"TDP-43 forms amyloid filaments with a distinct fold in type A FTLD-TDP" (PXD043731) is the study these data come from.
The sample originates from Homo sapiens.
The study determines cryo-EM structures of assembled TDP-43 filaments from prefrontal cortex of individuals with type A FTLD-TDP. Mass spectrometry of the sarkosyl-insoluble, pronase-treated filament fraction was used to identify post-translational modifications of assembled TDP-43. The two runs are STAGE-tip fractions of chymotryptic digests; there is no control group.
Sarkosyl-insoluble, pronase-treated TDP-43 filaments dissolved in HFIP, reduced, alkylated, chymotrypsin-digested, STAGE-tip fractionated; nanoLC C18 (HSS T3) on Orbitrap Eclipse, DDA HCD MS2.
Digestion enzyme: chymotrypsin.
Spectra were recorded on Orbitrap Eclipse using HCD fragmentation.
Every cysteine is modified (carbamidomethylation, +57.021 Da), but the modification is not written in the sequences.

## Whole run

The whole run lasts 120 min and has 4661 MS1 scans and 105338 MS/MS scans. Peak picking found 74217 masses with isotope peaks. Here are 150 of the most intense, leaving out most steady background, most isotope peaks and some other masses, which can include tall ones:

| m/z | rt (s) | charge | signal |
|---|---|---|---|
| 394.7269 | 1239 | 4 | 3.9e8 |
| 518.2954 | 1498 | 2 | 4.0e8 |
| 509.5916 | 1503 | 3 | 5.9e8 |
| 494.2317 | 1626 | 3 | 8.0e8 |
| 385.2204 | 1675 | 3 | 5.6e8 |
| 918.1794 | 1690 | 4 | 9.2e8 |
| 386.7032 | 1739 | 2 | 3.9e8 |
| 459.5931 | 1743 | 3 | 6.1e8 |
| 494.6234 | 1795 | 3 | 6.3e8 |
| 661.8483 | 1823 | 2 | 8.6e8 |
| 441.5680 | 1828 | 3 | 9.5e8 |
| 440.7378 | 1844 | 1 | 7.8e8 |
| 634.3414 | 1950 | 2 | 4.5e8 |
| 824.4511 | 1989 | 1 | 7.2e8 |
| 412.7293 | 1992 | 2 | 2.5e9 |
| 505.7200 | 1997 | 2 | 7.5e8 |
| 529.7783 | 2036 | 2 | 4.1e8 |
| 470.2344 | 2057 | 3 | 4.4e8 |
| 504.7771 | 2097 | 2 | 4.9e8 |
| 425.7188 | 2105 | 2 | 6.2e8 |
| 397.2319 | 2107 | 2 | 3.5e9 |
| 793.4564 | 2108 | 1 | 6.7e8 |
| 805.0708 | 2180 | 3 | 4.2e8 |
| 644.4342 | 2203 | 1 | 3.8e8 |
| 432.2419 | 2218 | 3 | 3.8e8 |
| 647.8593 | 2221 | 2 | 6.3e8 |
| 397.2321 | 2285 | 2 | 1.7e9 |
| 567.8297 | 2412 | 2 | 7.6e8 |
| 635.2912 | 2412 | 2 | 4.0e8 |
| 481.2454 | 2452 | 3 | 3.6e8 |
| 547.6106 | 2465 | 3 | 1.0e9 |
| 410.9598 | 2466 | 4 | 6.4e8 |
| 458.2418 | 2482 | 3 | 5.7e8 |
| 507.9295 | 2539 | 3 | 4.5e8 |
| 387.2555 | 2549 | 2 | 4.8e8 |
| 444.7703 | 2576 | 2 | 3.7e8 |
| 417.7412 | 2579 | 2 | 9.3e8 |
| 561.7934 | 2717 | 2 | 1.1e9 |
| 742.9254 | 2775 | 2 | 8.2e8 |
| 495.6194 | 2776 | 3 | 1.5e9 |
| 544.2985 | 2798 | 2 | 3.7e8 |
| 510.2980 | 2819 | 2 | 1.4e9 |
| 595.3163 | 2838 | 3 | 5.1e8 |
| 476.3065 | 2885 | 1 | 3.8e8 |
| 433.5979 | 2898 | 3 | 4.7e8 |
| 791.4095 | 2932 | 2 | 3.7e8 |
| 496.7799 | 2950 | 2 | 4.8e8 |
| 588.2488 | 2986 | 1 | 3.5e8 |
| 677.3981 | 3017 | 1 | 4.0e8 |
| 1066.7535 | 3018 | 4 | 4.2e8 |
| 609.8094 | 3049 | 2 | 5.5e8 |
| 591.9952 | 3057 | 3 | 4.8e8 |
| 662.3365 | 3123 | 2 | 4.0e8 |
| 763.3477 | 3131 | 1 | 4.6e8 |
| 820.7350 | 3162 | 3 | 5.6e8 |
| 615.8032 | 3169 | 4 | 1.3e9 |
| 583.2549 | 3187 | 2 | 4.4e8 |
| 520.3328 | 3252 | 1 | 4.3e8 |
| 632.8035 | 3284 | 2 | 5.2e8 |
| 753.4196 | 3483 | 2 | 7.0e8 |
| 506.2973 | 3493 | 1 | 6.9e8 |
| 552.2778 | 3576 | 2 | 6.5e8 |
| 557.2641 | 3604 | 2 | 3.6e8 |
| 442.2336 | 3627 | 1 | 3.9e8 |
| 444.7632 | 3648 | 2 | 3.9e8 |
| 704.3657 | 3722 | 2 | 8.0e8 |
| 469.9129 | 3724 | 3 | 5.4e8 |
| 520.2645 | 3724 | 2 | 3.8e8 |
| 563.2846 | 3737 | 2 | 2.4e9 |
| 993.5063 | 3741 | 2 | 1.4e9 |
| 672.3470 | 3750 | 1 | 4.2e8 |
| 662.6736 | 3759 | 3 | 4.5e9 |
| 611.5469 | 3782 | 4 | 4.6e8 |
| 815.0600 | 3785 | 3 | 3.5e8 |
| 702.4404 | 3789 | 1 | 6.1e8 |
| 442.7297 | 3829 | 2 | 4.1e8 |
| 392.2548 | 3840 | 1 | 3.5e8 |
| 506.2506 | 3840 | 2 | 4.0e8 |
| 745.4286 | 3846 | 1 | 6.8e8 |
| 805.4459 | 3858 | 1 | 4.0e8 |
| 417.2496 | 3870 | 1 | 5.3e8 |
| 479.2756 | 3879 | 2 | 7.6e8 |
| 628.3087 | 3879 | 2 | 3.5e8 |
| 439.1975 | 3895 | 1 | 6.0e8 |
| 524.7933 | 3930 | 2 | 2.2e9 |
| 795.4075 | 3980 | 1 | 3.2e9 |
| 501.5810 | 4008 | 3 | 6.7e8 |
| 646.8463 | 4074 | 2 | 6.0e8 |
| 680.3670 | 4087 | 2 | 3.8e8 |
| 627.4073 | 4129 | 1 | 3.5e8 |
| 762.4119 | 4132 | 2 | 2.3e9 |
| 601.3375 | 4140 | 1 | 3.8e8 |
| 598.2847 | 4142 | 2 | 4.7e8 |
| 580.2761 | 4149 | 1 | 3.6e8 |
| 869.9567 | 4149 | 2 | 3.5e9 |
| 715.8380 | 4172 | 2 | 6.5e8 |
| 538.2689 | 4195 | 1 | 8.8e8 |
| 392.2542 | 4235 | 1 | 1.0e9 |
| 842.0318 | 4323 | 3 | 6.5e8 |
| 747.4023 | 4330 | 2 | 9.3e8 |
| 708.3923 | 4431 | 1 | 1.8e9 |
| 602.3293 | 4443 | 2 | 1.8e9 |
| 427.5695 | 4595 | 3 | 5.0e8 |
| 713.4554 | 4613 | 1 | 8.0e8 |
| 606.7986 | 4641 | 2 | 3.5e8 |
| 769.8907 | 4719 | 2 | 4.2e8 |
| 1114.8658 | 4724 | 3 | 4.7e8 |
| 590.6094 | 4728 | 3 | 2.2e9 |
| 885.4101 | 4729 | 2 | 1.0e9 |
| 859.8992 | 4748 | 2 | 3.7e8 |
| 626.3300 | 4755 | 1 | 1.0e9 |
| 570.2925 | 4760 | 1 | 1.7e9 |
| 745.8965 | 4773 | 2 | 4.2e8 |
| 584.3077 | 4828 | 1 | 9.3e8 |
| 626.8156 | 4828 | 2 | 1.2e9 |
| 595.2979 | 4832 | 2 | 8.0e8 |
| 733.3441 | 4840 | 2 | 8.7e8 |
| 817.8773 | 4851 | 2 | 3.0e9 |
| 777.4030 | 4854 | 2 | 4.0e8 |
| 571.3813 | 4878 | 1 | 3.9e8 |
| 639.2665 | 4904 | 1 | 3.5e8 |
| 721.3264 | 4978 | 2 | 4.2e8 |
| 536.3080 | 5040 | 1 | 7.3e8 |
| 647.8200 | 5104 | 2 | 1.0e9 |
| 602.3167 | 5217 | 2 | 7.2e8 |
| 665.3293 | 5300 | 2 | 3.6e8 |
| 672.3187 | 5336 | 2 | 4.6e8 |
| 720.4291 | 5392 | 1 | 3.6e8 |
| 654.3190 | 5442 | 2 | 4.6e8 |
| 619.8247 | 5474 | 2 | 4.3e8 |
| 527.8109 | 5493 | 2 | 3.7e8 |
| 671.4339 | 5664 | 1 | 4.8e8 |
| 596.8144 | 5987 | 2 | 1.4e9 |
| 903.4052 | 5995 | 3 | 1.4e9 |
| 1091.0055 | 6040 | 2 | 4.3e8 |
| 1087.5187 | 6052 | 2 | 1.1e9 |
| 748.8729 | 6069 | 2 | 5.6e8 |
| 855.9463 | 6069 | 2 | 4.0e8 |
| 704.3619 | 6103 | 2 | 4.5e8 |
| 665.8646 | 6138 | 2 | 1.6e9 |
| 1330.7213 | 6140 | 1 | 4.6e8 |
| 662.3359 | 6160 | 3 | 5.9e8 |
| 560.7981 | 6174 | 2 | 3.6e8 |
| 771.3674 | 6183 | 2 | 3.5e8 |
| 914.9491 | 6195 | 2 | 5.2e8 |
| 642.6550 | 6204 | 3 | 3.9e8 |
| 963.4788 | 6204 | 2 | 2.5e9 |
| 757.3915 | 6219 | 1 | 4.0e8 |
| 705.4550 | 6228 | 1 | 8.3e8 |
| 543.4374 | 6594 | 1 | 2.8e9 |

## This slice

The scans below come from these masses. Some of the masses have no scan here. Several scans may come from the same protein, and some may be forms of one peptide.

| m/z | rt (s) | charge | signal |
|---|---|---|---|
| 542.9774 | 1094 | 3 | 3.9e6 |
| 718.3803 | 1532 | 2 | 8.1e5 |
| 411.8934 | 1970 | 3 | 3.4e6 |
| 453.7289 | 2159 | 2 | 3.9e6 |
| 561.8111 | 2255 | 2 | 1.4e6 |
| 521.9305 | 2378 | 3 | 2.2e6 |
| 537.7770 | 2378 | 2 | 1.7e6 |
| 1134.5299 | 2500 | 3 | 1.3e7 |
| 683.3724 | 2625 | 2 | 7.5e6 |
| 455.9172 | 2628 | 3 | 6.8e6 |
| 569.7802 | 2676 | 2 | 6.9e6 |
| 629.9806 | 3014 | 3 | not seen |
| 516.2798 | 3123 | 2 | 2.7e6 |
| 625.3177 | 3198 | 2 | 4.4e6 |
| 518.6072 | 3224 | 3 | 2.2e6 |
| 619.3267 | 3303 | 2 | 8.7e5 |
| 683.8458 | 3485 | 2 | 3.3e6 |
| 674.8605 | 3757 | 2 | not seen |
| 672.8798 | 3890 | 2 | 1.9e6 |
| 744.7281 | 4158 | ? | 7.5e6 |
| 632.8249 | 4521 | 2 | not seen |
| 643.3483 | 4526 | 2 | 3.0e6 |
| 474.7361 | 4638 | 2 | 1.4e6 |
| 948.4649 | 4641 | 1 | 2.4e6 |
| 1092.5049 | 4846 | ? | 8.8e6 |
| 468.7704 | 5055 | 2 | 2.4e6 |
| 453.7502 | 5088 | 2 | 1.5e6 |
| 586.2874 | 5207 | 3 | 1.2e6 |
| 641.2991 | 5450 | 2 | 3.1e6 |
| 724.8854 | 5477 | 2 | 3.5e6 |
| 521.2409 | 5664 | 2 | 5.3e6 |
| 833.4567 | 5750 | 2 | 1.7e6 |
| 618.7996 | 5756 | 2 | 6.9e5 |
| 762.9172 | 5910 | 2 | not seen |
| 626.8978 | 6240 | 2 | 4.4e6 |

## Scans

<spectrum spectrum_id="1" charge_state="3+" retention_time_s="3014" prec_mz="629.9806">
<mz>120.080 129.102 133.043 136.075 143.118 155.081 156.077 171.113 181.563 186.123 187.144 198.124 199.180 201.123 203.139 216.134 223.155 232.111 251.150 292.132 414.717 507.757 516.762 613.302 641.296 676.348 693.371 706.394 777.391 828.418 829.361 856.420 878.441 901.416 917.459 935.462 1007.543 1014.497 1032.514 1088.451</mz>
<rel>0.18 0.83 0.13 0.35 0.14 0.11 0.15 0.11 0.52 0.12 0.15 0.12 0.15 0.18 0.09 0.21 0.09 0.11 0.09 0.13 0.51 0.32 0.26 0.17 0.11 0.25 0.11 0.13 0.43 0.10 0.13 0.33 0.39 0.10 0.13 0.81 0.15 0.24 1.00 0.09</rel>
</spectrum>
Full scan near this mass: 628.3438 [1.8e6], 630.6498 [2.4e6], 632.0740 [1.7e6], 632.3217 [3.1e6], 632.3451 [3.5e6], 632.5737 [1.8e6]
ID: SKSKDFYPGTTERVCL (confidence 0.90)
Identified fragments: y9 at 1032.514; y8 at 935.462; y6 at 777.391; y7 at 878.441; Imm-Y at 136.075; b7 at 856.420; y9-H2O^2+ at 507.757; y9^2+ at 516.762; y5 at 676.348; y9-H2O at 1014.497; b2 at 216.134; Imm-F at 120.080; y2 at 292.132; Imm-C(cam) at 133.043; y8-H2O at 917.459; b2-H2O at 198.124; internal PG at 155.081

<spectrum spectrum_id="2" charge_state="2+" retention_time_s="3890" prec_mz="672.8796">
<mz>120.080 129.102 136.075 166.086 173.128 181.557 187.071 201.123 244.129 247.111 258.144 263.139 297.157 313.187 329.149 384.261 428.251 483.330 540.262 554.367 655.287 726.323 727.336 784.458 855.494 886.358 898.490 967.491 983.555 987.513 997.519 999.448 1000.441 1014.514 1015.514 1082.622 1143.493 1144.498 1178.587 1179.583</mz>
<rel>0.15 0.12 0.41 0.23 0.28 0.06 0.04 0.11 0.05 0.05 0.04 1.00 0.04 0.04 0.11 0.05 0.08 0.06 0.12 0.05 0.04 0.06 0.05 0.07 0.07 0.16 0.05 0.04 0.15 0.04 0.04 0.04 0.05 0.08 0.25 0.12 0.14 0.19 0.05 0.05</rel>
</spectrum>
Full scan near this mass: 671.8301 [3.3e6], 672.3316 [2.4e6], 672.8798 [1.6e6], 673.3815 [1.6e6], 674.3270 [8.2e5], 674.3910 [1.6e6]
ID: LAKAVATEAQVPF (confidence 0.99)
Identified fragments: y2 at 263.139; y10-NH3 at 1015.514; y1 at 166.086; b10 at 983.555; Imm-F at 120.080; b11 at 1082.622; b9^2+ at 428.251; b8 at 784.458; b9 at 855.494; b5 at 483.330; b6 at 554.367; b4 at 384.261

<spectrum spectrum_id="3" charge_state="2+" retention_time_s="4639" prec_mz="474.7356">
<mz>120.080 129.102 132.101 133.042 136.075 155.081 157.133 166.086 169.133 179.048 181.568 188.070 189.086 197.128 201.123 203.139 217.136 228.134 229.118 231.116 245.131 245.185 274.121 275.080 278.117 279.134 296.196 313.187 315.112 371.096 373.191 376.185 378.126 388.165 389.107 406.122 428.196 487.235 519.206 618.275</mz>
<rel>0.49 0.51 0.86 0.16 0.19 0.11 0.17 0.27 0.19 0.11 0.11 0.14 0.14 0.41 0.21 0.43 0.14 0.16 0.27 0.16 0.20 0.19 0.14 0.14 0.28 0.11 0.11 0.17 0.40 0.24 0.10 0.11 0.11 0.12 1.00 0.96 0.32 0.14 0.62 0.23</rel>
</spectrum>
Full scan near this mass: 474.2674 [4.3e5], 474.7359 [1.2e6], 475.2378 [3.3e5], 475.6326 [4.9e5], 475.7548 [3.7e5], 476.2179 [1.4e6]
ID: MNCIVQAL (confidence 0.95)
Identified fragments: b3 at 406.122; y1 at 132.101; b4 at 519.206; y2 at 203.139; b5 at 618.275; y3-H2O at 313.187; Imm-C(cam) at 133.042; internal NCIV at 487.235; internal NCI at 388.165; a3 at 378.126; internal CIV at 373.191

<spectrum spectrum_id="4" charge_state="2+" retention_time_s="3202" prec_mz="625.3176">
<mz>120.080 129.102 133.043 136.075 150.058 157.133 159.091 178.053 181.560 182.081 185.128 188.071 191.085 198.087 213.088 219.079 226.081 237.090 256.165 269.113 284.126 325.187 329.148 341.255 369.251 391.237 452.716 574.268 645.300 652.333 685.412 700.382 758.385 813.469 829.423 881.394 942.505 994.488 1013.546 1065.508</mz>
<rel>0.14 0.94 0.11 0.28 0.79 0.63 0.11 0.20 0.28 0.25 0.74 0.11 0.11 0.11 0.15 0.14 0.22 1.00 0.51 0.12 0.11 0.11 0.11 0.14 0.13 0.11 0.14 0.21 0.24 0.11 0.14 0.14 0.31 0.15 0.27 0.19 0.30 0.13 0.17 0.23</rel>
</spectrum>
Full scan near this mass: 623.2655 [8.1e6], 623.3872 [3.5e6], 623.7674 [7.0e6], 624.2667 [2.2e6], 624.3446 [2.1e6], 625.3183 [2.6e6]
ID: LAAIKGMQEASM (confidence 0.99)
Identified fragments: y2 at 237.090; y1 at 150.058; b2 at 185.128; a2 at 157.133; b3 at 256.165; b9 at 942.505; y10 at 1065.508; y8 at 881.394; b10 at 1013.546; b8 at 813.469; y2-H2O at 219.079; a4 at 341.255; b7 at 685.412; b4 at 369.251; y9 at 994.488; internal QEA at 329.148

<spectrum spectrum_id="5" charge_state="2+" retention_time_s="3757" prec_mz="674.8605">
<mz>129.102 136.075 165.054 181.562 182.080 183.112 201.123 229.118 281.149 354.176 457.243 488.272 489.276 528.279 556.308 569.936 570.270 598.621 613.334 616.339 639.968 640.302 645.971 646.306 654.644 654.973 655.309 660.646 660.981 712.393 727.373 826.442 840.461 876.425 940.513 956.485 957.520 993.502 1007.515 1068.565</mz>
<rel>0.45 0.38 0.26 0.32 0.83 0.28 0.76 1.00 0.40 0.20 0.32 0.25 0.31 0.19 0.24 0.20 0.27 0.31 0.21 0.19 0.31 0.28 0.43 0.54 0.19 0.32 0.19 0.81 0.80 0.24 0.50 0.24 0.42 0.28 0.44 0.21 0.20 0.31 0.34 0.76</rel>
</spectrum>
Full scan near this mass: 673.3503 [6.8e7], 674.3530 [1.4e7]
ID: LDLGGGVKEAQVY (confidence 0.90)
Identified fragments: b2 at 229.118; y1 at 182.080; a2 at 201.123; b11 at 1068.565; b10 at 940.513; y2 at 281.149; Imm-Y at 136.075; y10 at 1007.515; internal KEAQ at 457.243

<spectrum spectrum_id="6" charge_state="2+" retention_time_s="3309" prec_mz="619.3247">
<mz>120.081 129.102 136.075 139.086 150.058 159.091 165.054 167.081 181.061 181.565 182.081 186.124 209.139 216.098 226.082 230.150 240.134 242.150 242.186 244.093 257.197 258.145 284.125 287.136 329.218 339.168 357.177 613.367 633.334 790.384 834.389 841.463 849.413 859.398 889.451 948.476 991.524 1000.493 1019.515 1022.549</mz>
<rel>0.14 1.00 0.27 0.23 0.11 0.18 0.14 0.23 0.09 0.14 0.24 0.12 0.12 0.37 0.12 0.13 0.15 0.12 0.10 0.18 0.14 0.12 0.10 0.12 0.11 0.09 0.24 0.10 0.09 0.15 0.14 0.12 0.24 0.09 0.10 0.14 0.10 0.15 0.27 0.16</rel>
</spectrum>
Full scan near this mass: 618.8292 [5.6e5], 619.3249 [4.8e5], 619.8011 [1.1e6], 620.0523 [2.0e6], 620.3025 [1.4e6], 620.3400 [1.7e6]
ID: SQAADQITKLY (confidence 0.60)
Identified fragments: b2 at 216.098; Imm-Y at 136.075; y1 at 182.081; y9 at 1022.549; b3 at 287.136

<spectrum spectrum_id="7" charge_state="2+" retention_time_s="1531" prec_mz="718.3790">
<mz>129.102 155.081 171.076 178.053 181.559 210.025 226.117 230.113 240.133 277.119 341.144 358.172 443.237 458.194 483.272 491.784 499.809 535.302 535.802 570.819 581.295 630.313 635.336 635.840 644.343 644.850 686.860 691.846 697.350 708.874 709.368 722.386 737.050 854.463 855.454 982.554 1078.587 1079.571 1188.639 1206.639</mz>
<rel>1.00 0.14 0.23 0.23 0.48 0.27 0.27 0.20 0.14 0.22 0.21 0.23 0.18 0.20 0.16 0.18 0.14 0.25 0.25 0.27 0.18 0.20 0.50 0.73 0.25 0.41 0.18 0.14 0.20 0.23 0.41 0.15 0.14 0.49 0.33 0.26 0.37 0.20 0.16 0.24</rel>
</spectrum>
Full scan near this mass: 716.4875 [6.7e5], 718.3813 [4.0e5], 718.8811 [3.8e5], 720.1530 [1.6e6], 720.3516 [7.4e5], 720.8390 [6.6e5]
ID: TQGRWPKKSAEF with an M+1 precursor (confidence 0.99)
Identified fragments: b11^2+ iso1 at 635.840; b11^2+ at 635.336; b7 at 854.463; p-NH3^2+ at 709.368; b10^2+ at 570.819; b8 at 982.554; b9^2+ iso1 at 535.802; b9^2+ at 535.302; p-H2O^2+ at 708.874; y2-H2O at 277.119; b2 at 230.113; b8^2+ at 491.784; b4 at 443.237; y5 at 581.295; b8-NH3^2+ at 483.272

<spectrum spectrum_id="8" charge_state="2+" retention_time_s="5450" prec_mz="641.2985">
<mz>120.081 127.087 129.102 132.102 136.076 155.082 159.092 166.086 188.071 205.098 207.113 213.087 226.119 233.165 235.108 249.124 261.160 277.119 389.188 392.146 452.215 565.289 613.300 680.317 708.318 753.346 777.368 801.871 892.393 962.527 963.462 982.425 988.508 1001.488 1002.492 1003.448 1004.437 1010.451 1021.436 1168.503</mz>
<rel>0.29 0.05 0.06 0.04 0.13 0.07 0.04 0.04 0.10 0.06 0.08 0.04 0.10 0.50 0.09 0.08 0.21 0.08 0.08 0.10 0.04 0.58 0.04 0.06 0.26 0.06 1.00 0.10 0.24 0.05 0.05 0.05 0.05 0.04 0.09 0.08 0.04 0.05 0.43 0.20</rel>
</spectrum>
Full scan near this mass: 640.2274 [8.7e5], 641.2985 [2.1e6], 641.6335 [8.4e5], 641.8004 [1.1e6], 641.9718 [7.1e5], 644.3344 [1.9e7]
ID: IFEDPDWRGF (confidence 0.99)
Identified fragments: y6 at 777.368; y4 at 565.289; a2 at 233.165; y8 at 1021.436; Imm-F at 120.081; y7 at 892.393; b2 at 261.160; y9 at 1168.503; internal FED at 392.146; y6^2+ at 389.188; internal FE at 277.119; internal FE-CO at 249.124; y2-H2O at 205.098; y5 at 680.317; Imm-W at 159.092; internal DP at 213.087; y1 at 166.086

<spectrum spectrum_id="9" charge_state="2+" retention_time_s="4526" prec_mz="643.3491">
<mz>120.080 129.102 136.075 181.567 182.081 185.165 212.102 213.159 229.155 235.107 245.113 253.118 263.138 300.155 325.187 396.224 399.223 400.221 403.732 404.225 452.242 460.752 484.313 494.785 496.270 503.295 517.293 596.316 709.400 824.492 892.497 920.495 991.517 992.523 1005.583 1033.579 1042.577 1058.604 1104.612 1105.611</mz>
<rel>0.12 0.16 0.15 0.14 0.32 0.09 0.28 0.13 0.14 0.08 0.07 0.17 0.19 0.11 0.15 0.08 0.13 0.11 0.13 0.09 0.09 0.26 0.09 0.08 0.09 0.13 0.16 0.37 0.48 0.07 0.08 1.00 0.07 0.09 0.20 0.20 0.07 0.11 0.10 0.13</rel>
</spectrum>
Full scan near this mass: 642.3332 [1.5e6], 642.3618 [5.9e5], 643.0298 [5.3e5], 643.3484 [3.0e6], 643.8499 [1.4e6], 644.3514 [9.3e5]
ID: LNRPDLPNLAY (confidence 0.99)
Identified fragments: b8 at 920.495; b6 at 709.400; b5 at 596.316; y1 at 182.081; internal PN at 212.102; b8^2+ at 460.752; b9 at 1033.579; a9 at 1005.583; y2 at 253.118; b9^2+ at 517.293; internal LPN at 325.187; Imm-Y at 136.075; b10 iso1 at 1105.611; b7^2+ at 403.732; b10 at 1104.612; b8-NH3^2+ at 452.242; a8 at 892.497; internal PNLA at 396.224; y2-H2O at 235.107

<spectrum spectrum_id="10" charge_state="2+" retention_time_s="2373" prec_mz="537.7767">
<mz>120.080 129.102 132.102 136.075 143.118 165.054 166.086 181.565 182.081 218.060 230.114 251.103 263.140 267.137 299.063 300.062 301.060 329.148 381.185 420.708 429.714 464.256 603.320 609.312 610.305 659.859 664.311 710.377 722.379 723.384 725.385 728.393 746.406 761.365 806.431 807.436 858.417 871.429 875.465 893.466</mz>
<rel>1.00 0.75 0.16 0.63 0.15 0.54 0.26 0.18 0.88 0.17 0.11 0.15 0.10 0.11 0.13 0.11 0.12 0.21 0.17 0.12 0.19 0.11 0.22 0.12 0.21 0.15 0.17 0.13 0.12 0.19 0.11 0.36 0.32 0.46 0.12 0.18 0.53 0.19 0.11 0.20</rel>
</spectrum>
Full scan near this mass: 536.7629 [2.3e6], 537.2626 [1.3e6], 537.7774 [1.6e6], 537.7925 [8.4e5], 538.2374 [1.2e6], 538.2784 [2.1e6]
ID: KLTQSSTFY (confidence 0.90)
Identified fragments: Imm-F at 120.080; y1 at 182.081; Imm-Y at 136.075; b7-H2O at 728.393; b7 at 746.406; y2 at 329.148; b8 at 893.466; b8-H2O at 875.465

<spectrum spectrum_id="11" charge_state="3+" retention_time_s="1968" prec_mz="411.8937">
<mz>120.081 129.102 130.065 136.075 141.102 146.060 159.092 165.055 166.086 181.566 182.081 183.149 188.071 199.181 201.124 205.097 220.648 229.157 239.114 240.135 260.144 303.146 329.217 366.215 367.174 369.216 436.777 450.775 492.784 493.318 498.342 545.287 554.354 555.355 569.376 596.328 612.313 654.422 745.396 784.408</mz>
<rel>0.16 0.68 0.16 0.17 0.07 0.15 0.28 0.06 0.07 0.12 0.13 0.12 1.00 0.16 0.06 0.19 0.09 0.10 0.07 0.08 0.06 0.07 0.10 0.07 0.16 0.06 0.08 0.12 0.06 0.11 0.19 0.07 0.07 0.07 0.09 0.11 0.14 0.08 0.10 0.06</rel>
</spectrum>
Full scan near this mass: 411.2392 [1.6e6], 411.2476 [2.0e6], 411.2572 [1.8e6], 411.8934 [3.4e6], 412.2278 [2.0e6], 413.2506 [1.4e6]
ID: KKEVEMKGVW (confidence 0.90)
Identified fragments: b2^2+ at 129.102; Imm-W at 159.092; y1 at 205.097; b6 at 745.396; b3-NH3 at 369.216

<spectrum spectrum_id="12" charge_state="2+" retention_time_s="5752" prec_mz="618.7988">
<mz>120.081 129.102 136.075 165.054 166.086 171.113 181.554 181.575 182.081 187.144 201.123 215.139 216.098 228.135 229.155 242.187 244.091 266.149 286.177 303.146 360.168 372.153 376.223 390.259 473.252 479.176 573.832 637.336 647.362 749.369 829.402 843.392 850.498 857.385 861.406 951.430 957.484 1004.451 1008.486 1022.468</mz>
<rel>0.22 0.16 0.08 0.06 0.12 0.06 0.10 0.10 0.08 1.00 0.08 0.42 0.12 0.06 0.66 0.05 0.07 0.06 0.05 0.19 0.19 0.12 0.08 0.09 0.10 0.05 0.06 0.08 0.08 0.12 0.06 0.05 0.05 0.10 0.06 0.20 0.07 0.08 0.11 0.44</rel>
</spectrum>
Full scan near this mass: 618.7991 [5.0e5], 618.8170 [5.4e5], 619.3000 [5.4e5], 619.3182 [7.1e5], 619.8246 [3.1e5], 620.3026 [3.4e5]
ID: TLASDFEIGHF (confidence 0.99)
Identified fragments: a2 at 187.144; y9 at 1022.468; b2 at 215.139; Imm-F at 120.081; y8 at 951.430; y3 at 360.168; y2 at 303.146; y1 at 166.086; y6 at 749.369; y4 at 473.252; y9-H2O at 1004.451; internal IG at 171.113; b3 at 286.177; internal SDFE at 479.176

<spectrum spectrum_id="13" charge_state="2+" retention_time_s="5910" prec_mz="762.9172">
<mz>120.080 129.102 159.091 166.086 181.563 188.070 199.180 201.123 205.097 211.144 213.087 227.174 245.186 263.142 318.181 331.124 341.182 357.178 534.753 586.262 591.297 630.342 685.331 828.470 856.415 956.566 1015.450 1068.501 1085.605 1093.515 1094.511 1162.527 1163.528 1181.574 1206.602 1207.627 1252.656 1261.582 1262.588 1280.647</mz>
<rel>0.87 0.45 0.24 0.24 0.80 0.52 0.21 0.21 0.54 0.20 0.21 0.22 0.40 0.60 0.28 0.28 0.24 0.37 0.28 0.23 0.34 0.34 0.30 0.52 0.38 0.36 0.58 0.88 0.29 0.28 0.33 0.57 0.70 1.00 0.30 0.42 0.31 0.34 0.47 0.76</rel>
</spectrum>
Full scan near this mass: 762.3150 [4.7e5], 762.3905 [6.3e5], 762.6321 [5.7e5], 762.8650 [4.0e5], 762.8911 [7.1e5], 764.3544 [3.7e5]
ID: AAELGREEPDLVLL (confidence 0.90)
Identified fragments: b11 at 1181.574; b10 at 1068.501; b12 at 1280.647; y2 at 245.186; b8 at 856.415; b11^2+ at 591.297; a12 at 1252.656; b10^2+ at 534.753; y2-H2O at 227.174
Looks chimeric with: VHYGEVTNDFVML, 2+, precursor 762.36. Ions: y2 at 263.142; b5 at 586.262; b6 at 685.331; b9 at 1015.450; b11 at 1261.582

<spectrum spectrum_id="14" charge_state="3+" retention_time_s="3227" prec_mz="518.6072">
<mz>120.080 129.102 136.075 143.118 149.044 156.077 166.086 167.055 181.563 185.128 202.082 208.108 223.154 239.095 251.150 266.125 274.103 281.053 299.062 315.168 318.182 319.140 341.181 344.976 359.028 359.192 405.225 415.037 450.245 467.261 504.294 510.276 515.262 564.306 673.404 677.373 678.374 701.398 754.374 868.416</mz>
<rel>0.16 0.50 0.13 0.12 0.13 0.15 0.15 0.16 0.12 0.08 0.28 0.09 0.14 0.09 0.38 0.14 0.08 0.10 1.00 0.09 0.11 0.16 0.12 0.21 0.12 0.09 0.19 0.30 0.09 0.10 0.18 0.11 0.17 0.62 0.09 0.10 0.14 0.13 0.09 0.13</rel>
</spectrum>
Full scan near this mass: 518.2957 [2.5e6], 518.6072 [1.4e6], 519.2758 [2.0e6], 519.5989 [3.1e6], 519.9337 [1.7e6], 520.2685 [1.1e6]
ID: HQLANLPTDPPTIH (confidence 0.90)
Identified fragments: y2-H2O at 251.150; y1 at 156.077; b2 at 266.125; b6 at 677.373; y4 at 467.261; b4 at 450.245

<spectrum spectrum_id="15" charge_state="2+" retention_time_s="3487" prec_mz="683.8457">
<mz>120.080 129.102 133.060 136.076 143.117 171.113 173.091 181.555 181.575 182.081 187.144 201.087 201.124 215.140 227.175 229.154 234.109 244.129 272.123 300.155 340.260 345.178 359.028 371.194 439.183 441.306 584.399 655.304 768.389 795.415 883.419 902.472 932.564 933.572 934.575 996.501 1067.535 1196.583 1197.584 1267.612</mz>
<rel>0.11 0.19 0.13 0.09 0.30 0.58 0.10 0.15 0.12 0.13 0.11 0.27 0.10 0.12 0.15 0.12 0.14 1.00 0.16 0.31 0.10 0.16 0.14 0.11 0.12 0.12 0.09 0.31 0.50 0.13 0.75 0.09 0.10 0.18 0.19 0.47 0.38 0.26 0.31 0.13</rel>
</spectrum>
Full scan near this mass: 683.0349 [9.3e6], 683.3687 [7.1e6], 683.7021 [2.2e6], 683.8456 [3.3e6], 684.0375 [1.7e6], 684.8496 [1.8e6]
ID: VAEALDISRETY (confidence 0.99)
Identified fragments: y7 at 883.419; b2 at 171.113; y6 at 768.389; y8 at 996.501; y9 at 1067.535; y5 at 655.304; b3 at 300.155; y10 iso1 at 1197.584; a2 at 143.117; internal AE at 201.087; y10 at 1196.583; internal AEA at 272.123; y11 at 1267.612; y1 at 182.081; b4 at 371.194; internal IS at 201.124; internal AE-CO at 173.091; Imm-Y at 136.076

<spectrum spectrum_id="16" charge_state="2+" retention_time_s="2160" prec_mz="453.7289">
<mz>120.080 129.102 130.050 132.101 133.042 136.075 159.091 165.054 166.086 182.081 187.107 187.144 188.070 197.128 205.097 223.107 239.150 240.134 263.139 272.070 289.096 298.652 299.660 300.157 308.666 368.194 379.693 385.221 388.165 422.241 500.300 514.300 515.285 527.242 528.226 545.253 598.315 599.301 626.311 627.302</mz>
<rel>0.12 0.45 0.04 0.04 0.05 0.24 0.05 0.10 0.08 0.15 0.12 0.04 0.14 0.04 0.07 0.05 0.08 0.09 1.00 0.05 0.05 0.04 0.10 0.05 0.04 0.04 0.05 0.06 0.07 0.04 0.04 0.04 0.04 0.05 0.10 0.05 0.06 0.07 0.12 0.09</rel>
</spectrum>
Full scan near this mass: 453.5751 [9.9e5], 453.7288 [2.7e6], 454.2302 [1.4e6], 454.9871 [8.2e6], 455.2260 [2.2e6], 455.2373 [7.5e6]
ID: QKQCVPF (confidence 0.95)
Identified fragments: y2 at 263.139; b5-H2O at 626.311; Imm-F at 120.080; b4-NH3 at 528.226; b5-NH3 at 627.302; b2-NH3 at 240.134; b2-H2O at 239.150; y1 at 166.086; internal QCV at 388.165; b3 at 385.221; internal QC at 289.096; b4-H2O at 527.242; Imm-C(cam) at 133.042; b4 at 545.253; b3-NH3 at 368.194; internal VP at 197.128

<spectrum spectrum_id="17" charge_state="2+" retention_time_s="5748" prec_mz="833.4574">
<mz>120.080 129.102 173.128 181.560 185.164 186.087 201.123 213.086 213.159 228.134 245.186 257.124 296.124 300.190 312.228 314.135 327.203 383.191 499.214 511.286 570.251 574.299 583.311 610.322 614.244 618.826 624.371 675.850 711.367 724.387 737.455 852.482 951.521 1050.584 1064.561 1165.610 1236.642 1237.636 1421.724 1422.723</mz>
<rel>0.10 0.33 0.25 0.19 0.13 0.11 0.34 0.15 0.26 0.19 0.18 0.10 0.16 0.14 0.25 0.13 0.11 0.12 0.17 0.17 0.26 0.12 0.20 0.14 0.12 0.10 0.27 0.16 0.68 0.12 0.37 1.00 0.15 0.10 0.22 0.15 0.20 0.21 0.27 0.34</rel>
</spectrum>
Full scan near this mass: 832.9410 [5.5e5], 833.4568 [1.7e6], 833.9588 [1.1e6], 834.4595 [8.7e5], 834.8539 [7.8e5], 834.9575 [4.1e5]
ID: KPADVILDPDTANAIL (confidence 0.99)
Identified fragments: b8 at 852.482; b14^2+ at 711.367; b7 at 737.455; b14 iso1 at 1422.723; b6 at 624.371; b14 at 1421.724; internal PDTANA at 570.251; internal VI at 213.159; b10 at 1064.561; b12 iso1 at 1237.636; b12 at 1236.642; b11^2+ at 583.311; y2 at 245.186; b5 at 511.286; internal PDTAN at 499.214; b13^2+ at 675.850; internal PDT-H2O at 296.124; b11 at 1165.610; internal DP at 213.086; internal PDT at 314.135; internal VI-CO at 185.164; b11-H2O^2+ at 574.299; internal PADV at 383.191; internal AN at 186.087; internal ANA at 257.124; b12^2+ at 618.826

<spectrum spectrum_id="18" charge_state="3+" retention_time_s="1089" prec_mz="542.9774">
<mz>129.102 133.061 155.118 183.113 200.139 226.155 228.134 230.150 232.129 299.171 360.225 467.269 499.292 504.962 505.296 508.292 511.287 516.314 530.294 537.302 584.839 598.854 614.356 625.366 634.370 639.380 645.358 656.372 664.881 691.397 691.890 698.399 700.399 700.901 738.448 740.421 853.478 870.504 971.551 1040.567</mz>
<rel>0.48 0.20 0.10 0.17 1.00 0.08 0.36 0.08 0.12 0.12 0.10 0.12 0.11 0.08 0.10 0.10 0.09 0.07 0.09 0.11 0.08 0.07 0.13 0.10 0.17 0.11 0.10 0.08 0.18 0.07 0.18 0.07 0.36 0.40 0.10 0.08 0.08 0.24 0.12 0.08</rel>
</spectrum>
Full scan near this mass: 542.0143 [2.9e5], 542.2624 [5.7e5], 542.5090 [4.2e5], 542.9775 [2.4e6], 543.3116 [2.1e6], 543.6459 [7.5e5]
ID: NLATKQTPKEGVKVN (confidence 0.99)
Identified fragments: a2 at 200.139; y13^2+ iso1 at 700.901; b2 at 228.134; y13^2+ at 700.399; y8 at 870.504; y1 at 133.061; y13-NH3^2+ at 691.890; y12^2+ at 664.881; y11^2+ at 614.356; y13^3+ at 467.269; y2 at 232.129; b3 at 299.171; y9 at 971.551; p-NH3^3+ at 537.302; internal PKEGVK at 639.380; y5-NH3 at 499.292; y3 at 360.225; y6 at 645.358; y14^3+ iso1 at 505.296; b5-NH3 at 511.287; b6 at 656.372; y14^3+ at 504.962; internal PK at 226.155; y8-NH3 at 853.478; y4^2+ at 230.150; y5 at 516.314; y13-H2O^2+ at 691.397; b13^2+ at 698.399

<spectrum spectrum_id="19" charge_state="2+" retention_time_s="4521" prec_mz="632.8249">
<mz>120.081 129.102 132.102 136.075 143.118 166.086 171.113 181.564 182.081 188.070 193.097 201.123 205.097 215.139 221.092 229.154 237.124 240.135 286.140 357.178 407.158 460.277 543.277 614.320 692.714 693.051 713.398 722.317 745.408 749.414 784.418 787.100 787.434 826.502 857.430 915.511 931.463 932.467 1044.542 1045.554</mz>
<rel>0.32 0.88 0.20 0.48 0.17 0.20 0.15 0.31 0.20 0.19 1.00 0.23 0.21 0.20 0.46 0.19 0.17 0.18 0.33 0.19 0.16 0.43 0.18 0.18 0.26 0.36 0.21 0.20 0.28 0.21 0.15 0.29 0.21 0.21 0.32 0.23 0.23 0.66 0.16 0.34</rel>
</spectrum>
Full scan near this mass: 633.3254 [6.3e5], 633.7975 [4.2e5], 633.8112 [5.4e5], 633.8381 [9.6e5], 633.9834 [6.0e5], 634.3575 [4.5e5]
ID: GYEGIDAVKEAL (confidence 0.99)
Identified fragments: a2 at 193.097; Imm-Y at 136.075; b2 at 221.092; y4 at 460.277; internal GID at 286.140; y7 at 745.408; y9 at 915.511; y1 at 132.102; internal GIDA at 357.178; y10 at 1044.542; b4 at 407.158

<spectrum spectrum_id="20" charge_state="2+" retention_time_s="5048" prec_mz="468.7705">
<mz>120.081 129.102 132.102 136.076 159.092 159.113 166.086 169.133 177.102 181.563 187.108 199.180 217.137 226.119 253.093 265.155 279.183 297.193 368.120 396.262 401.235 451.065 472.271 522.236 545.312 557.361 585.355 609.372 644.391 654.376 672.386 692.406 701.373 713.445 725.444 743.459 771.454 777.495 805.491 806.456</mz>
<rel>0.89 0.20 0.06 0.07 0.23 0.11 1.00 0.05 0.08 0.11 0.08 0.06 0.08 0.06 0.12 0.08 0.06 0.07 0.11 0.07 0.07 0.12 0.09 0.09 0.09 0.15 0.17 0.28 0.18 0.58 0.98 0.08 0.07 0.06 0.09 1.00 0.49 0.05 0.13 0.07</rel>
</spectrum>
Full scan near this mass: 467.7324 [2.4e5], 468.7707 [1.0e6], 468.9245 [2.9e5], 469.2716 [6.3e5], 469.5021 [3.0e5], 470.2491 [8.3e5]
ID: MLRAISVF (confidence 0.99)
Identified fragments: y1 at 166.086; a7 at 743.459; b6 at 672.386; Imm-F at 120.081; b6-H2O at 654.376; b7 at 771.454; a6 at 644.391; b5 at 585.355; a5 at 557.361; y7 at 805.491; internal SV-CO at 159.113; b4 at 472.271; a2 at 217.137; y2 at 265.155; y6 at 692.406; internal SV at 187.108; b3 at 401.235

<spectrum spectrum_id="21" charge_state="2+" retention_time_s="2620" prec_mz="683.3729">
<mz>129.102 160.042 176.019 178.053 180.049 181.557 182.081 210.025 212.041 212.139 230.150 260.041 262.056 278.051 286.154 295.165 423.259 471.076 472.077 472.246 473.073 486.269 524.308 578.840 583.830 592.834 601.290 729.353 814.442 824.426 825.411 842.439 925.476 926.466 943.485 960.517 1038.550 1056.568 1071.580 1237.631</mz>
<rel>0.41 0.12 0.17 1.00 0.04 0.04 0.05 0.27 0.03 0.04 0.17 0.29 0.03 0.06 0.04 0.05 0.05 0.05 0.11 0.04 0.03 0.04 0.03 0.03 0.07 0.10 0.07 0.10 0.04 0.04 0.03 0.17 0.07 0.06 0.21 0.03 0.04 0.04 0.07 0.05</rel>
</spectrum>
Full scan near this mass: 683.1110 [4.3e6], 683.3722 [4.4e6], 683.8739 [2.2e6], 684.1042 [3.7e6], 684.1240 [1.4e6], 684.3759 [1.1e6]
ID: KSQAADQITKLY (confidence 0.99)
Identified fragments: b9 at 943.485; b8 at 842.439; b7 at 729.353; b11^2+ at 592.834; b10 at 1071.580; b6 at 601.290; b11-H2O^2+ at 583.830; b9-H2O at 925.476; b9-NH3 at 926.466; y3 at 423.259; y1 at 182.081; y2 at 295.165; y11 at 1237.631; b9^2+ at 472.246; a8 at 814.442; b5 at 486.269; b8-H2O at 824.426; y4 at 524.308; b8-NH3 at 825.411

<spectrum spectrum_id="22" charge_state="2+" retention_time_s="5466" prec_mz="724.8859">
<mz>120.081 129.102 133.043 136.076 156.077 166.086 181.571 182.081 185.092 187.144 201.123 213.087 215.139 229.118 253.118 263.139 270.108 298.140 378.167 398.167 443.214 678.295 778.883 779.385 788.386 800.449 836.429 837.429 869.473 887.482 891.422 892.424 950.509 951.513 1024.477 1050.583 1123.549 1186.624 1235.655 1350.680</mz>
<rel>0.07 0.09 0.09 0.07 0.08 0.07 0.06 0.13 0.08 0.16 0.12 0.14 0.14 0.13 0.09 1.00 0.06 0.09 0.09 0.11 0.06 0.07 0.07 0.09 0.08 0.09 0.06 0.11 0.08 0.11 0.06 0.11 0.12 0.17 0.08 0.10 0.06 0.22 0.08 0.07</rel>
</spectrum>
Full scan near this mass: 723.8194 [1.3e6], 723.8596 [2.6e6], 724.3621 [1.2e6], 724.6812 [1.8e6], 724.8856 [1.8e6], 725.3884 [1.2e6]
ID: GLEKTASISIADPF (confidence 0.90)
Identified fragments: y2 at 263.139; b12 at 1186.624; b9 at 887.482; b8 at 800.449; y3 at 378.167; b9-H2O at 869.473; Imm-F at 120.081; y1 at 166.086

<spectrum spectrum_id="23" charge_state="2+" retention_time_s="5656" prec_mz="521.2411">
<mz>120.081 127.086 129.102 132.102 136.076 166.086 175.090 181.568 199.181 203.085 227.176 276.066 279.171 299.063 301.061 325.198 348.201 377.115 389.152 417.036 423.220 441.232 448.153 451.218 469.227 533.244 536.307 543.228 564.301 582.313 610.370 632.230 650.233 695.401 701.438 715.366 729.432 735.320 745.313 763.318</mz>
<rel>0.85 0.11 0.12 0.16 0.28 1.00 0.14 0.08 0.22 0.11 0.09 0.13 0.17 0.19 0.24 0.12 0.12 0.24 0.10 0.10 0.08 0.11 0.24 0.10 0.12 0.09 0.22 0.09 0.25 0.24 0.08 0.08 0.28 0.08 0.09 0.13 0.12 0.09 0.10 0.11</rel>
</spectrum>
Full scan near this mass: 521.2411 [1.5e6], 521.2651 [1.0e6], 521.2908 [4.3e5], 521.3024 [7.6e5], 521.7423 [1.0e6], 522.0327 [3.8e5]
ID: AMATCDIIF (confidence 0.85)
Identified fragments: y1 at 166.086; Imm-F at 120.081; b6 at 650.233; internal ATCD at 448.153; internal TCD at 377.115; y2 at 279.171; a2 at 175.090; b7 at 763.318; b2 at 203.085; internal CDI at 389.152; a7 at 735.320

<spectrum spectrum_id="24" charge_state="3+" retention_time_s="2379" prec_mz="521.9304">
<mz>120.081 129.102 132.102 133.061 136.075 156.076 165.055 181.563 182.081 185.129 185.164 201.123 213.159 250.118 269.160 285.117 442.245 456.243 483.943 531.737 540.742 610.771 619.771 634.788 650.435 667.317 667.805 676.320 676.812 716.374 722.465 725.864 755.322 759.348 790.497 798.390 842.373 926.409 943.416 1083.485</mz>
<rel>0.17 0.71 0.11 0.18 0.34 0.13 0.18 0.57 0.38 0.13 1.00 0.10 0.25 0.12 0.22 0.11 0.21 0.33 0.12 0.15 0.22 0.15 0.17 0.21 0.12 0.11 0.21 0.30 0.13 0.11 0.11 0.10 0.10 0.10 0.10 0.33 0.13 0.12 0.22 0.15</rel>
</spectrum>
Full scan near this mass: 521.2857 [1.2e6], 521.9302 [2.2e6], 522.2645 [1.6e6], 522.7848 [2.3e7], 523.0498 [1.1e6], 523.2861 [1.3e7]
ID: LVLGTHTSDEQNHL (confidence 0.99)
Identified fragments: a2 at 185.164; y12^2+ at 676.320; b2 at 213.159; y9^2+ at 540.742; y8 at 943.416; y2 at 269.160; y12-NH3^2+ at 667.805; y11^2+ at 619.771; y9-H2O^2+ at 531.737; y11-H2O^2+ at 610.771; y7 at 842.373; y12-H2O^2+ at 667.317; y1 at 132.102; y13^2+ at 725.864; y6 at 755.322

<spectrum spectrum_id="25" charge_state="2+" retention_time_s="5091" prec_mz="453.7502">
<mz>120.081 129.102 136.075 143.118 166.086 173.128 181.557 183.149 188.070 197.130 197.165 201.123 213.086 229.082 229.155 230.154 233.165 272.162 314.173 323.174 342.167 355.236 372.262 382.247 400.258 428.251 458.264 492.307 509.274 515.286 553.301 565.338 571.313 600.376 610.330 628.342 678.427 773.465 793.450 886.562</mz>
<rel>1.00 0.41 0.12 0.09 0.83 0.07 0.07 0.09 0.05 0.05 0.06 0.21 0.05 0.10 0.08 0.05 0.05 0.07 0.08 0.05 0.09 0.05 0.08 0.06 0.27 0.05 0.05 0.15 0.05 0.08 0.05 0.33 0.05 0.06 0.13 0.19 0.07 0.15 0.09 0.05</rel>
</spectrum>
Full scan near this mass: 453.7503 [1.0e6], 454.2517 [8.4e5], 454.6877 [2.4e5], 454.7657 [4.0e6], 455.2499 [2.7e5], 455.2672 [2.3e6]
ID: (ac)-ADIKTGIF (confidence 0.99)
Identified fragments: Imm-F at 120.081; y1 at 166.086; y5 at 565.338; internal IKTG at 400.258; b6 at 628.342; b6-H2O at 610.330; b2 at 229.082; y7 at 793.450; b3 at 342.167; a3 at 314.173; y6 at 678.427; internal TGI at 272.162; internal DIKT at 458.264; b5 at 571.313; b5-H2O at 553.301; internal KT at 230.154

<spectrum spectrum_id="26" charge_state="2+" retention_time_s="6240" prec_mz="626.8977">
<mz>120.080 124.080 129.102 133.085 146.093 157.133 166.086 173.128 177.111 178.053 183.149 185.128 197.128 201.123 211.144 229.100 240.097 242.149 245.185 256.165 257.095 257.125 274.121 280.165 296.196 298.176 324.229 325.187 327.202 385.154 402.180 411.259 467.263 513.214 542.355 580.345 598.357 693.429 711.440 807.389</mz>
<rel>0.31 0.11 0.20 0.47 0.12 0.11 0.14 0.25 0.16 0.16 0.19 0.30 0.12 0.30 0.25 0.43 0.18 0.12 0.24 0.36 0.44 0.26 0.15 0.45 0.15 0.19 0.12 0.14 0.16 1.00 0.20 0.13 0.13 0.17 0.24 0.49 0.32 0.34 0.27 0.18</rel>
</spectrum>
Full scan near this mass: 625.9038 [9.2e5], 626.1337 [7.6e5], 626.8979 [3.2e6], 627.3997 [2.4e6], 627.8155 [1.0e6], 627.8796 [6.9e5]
ID: IAALAGTLPISLL (confidence 0.90)
Identified fragments: b7-H2O at 580.345; internal PIS-H2O at 280.165; b3 at 256.165; b8-H2O at 693.429; b7 at 598.357; b2 at 185.128; b8 at 711.440; y5 at 542.355; y2 at 245.185; internal PIS at 298.176; internal AALA at 327.202; internal LPIS at 411.259; internal LPI at 324.229; internal LAG at 242.149; a2 at 157.133

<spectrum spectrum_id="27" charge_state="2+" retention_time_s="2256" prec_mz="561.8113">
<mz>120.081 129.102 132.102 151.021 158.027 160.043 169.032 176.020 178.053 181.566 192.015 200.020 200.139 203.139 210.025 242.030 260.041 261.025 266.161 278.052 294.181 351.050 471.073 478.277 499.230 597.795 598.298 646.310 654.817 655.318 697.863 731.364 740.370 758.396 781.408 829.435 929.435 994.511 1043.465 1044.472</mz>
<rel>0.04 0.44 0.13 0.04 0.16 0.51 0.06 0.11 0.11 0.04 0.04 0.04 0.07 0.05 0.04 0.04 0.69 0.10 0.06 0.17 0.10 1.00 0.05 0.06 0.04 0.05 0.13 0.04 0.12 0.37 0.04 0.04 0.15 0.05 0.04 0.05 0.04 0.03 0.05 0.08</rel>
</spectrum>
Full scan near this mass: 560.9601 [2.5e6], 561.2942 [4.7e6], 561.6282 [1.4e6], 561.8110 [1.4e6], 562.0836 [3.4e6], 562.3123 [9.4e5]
ID: KNVSSLEAKF (confidence 0.90)
Identified fragments: y2 at 294.181; b8 at 829.435; b7 at 758.396; y7 at 781.408; Imm-F at 120.081; y9 at 994.511

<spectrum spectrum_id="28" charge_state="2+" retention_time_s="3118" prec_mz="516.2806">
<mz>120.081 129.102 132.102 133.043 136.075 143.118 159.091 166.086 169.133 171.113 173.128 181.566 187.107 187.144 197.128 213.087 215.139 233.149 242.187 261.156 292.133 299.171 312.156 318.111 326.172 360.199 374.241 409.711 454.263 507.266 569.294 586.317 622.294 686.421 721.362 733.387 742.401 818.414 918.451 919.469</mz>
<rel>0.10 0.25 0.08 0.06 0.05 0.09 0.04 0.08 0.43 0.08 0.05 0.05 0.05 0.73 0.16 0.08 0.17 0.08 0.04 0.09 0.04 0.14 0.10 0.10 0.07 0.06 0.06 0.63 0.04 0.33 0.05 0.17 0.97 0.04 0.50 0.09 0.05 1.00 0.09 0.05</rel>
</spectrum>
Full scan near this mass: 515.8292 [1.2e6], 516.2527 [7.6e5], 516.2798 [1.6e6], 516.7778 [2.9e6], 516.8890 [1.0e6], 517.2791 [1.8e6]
ID: LGQFPDIKN (confidence 0.95)
Identified fragments: y5 at 586.317; b3 at 299.171; Imm-F at 120.081; y2 at 261.156; a2 at 143.118; y6 at 733.387; b2 at 171.113; y3 at 374.241; y5-NH3 at 569.294

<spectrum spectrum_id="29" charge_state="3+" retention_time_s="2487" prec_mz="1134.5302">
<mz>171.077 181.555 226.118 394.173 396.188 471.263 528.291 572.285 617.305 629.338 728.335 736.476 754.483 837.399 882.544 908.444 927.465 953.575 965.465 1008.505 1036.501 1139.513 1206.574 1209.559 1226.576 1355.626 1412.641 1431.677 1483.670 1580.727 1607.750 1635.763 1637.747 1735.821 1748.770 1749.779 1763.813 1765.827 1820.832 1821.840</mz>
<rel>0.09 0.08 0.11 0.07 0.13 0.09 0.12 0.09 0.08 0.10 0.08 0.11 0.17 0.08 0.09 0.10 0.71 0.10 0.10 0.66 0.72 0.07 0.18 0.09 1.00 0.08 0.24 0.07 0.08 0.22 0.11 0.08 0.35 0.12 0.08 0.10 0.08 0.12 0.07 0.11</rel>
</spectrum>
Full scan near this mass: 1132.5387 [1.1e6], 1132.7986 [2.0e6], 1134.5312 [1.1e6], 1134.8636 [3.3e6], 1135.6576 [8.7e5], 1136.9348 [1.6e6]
ID: unknown

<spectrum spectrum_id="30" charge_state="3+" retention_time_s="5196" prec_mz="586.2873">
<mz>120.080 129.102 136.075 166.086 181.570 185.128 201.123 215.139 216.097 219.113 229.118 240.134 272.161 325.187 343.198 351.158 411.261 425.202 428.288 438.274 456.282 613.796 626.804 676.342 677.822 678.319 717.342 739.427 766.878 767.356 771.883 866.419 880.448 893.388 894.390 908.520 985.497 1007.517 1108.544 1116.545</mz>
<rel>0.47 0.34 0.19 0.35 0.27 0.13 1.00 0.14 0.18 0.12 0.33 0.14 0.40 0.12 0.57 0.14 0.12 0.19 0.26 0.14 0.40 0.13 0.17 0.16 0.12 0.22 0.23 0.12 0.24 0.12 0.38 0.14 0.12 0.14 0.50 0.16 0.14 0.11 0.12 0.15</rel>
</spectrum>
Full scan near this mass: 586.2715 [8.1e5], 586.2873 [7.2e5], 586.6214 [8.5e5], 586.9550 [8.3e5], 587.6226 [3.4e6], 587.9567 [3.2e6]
ID: SQGLQQMMDHEARLL (confidence 0.60)
Identified fragments: b2 at 216.097; y10-NH3^2+ at 613.796; y11-NH3^2+ at 677.822

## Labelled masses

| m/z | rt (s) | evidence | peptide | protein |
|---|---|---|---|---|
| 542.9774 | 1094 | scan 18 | NLATKQTPKEGVKVN | SUCLG2 |
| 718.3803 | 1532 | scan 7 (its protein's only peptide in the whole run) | TQGRWPKKSAEF with an M+1 precursor | RPL17 (rests on one peptide) |
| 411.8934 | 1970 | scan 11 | KKEVEMKGVW | ABHD10 |
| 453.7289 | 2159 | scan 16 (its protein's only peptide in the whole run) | QKQCVPF | RPL17 (rests on one peptide) |
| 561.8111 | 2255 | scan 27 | KNVSSLEAKF | AMPH |
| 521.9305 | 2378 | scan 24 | LVLGTHTSDEQNHL | RBBP4 (or a close relative) |
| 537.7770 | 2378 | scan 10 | KLTQSSTFY | SPG7 |
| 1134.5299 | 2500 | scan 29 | unknown | - |
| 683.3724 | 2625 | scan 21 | KSQAADQITKLY | SUCLG2 |
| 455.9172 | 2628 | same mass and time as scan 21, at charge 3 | KSQAADQITKLY | SUCLG2 |
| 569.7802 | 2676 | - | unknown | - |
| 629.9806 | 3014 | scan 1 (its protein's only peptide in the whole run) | SKSKDFYPGTTERVCL | NOVA1 (or a close relative) (rests on one peptide) |
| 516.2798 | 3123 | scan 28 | LGQFPDIKN | AMPH |
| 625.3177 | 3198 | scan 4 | LAAIKGMQEASM | AMPH |
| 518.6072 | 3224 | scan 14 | HQLANLPTDPPTIH | HID1 |
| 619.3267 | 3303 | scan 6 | SQAADQITKLY (uncertain) | SUCLG2, if the peptide is right |
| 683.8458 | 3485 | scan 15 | VAEALDISRETY | SUCLG2 |
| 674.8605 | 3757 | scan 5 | LDLGGGVKEAQVY | SUCLG2 |
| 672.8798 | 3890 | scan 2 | LAKAVATEAQVPF | SPG7 |
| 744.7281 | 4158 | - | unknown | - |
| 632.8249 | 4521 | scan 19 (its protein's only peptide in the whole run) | GYEGIDAVKEAL | EIF2S1 (rests on one peptide) |
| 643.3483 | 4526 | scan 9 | LNRPDLPNLAY | ABHD10 |
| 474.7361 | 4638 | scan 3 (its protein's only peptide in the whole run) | MNCIVQAL | USP51 (or a close relative) (rests on one peptide) |
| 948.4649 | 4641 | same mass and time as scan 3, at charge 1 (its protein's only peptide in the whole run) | MNCIVQAL | USP51 (or a close relative) (rests on one peptide) |
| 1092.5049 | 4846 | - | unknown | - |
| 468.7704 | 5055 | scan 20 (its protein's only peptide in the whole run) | MLRAISVF | ADCYAP1R1 (rests on one peptide) |
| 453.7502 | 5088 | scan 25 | (ac)-ADIKTGIF | AMPH |
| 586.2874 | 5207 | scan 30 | SQGLQQMMDHEARLL (uncertain) | SPG7, if the peptide is right |
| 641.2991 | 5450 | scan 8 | IFEDPDWRGF | HID1 |
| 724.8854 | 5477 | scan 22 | GLEKTASISIADPF | BTN3A3 (or a close relative) |
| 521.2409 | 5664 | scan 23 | AMATCDIIF | SUCLG2 |
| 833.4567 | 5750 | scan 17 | KPADVILDPDTANAIL | BTN3A3 |
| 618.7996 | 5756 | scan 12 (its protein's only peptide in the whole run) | TLASDFEIGHF | NAP1L4 (rests on one peptide) |
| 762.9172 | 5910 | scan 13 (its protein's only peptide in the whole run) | AAELGREEPDLVLL | MEN1 (rests on one peptide) |
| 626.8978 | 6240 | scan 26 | IAALAGTLPISLL | BTN3A3 |

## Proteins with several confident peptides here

- Scans 2 and 10: 2 peptides of Mitochondrial inner membrane m-AAA protease component paraplegin (SPG7, Q9UQ90). These scans cover residues 358-370 and 497-505 of its 795 residues. Scan 30 may belong here too.
- Scans 4, 25, 27 and 28: 4 peptides of Amphiphysin (AMPH, P49418). These scans cover residues 2-9, 64-75, 125-133 and 207-216 of its 695 residues.
- Scans 5, 15, 18, 21 and 23: 5 peptides of Succinate--CoA ligase [GDP-forming] subunit beta, mitochondrial (SUCLG2, Q96I99). These scans cover residues 124-138, 142-153, 218-229, 313-321 and 331-343 of its 432 residues. Scan 6 may belong here too.
- Scans 7 and 16: 2 peptides of Large ribosomal subunit protein uL22 (RPL17, P18621). These scans cover residues 54-60 and 79-90 of its 184 residues.
- Scans 8 and 14: 2 peptides of Protein HID1 (HID1, Q8IV36). These scans cover residues 108-117 and 562-575 of its 788 residues.
- Scans 9 and 11: 2 peptides of Palmitoyl-protein thioesterase ABHD10, mitochondrial (ABHD10, Q9NUJ1). These scans cover residues 58-68 and 194-203 of its 306 residues.
- Scans 17, 22 and 26: 3 peptides of Butyrophilin subfamily 3 member A3 (BTN3A3, O00478). These scans cover residues 228-241, 249-261 and 338-353 of its 584 residues. 1 of the peptides could also come from a close relative.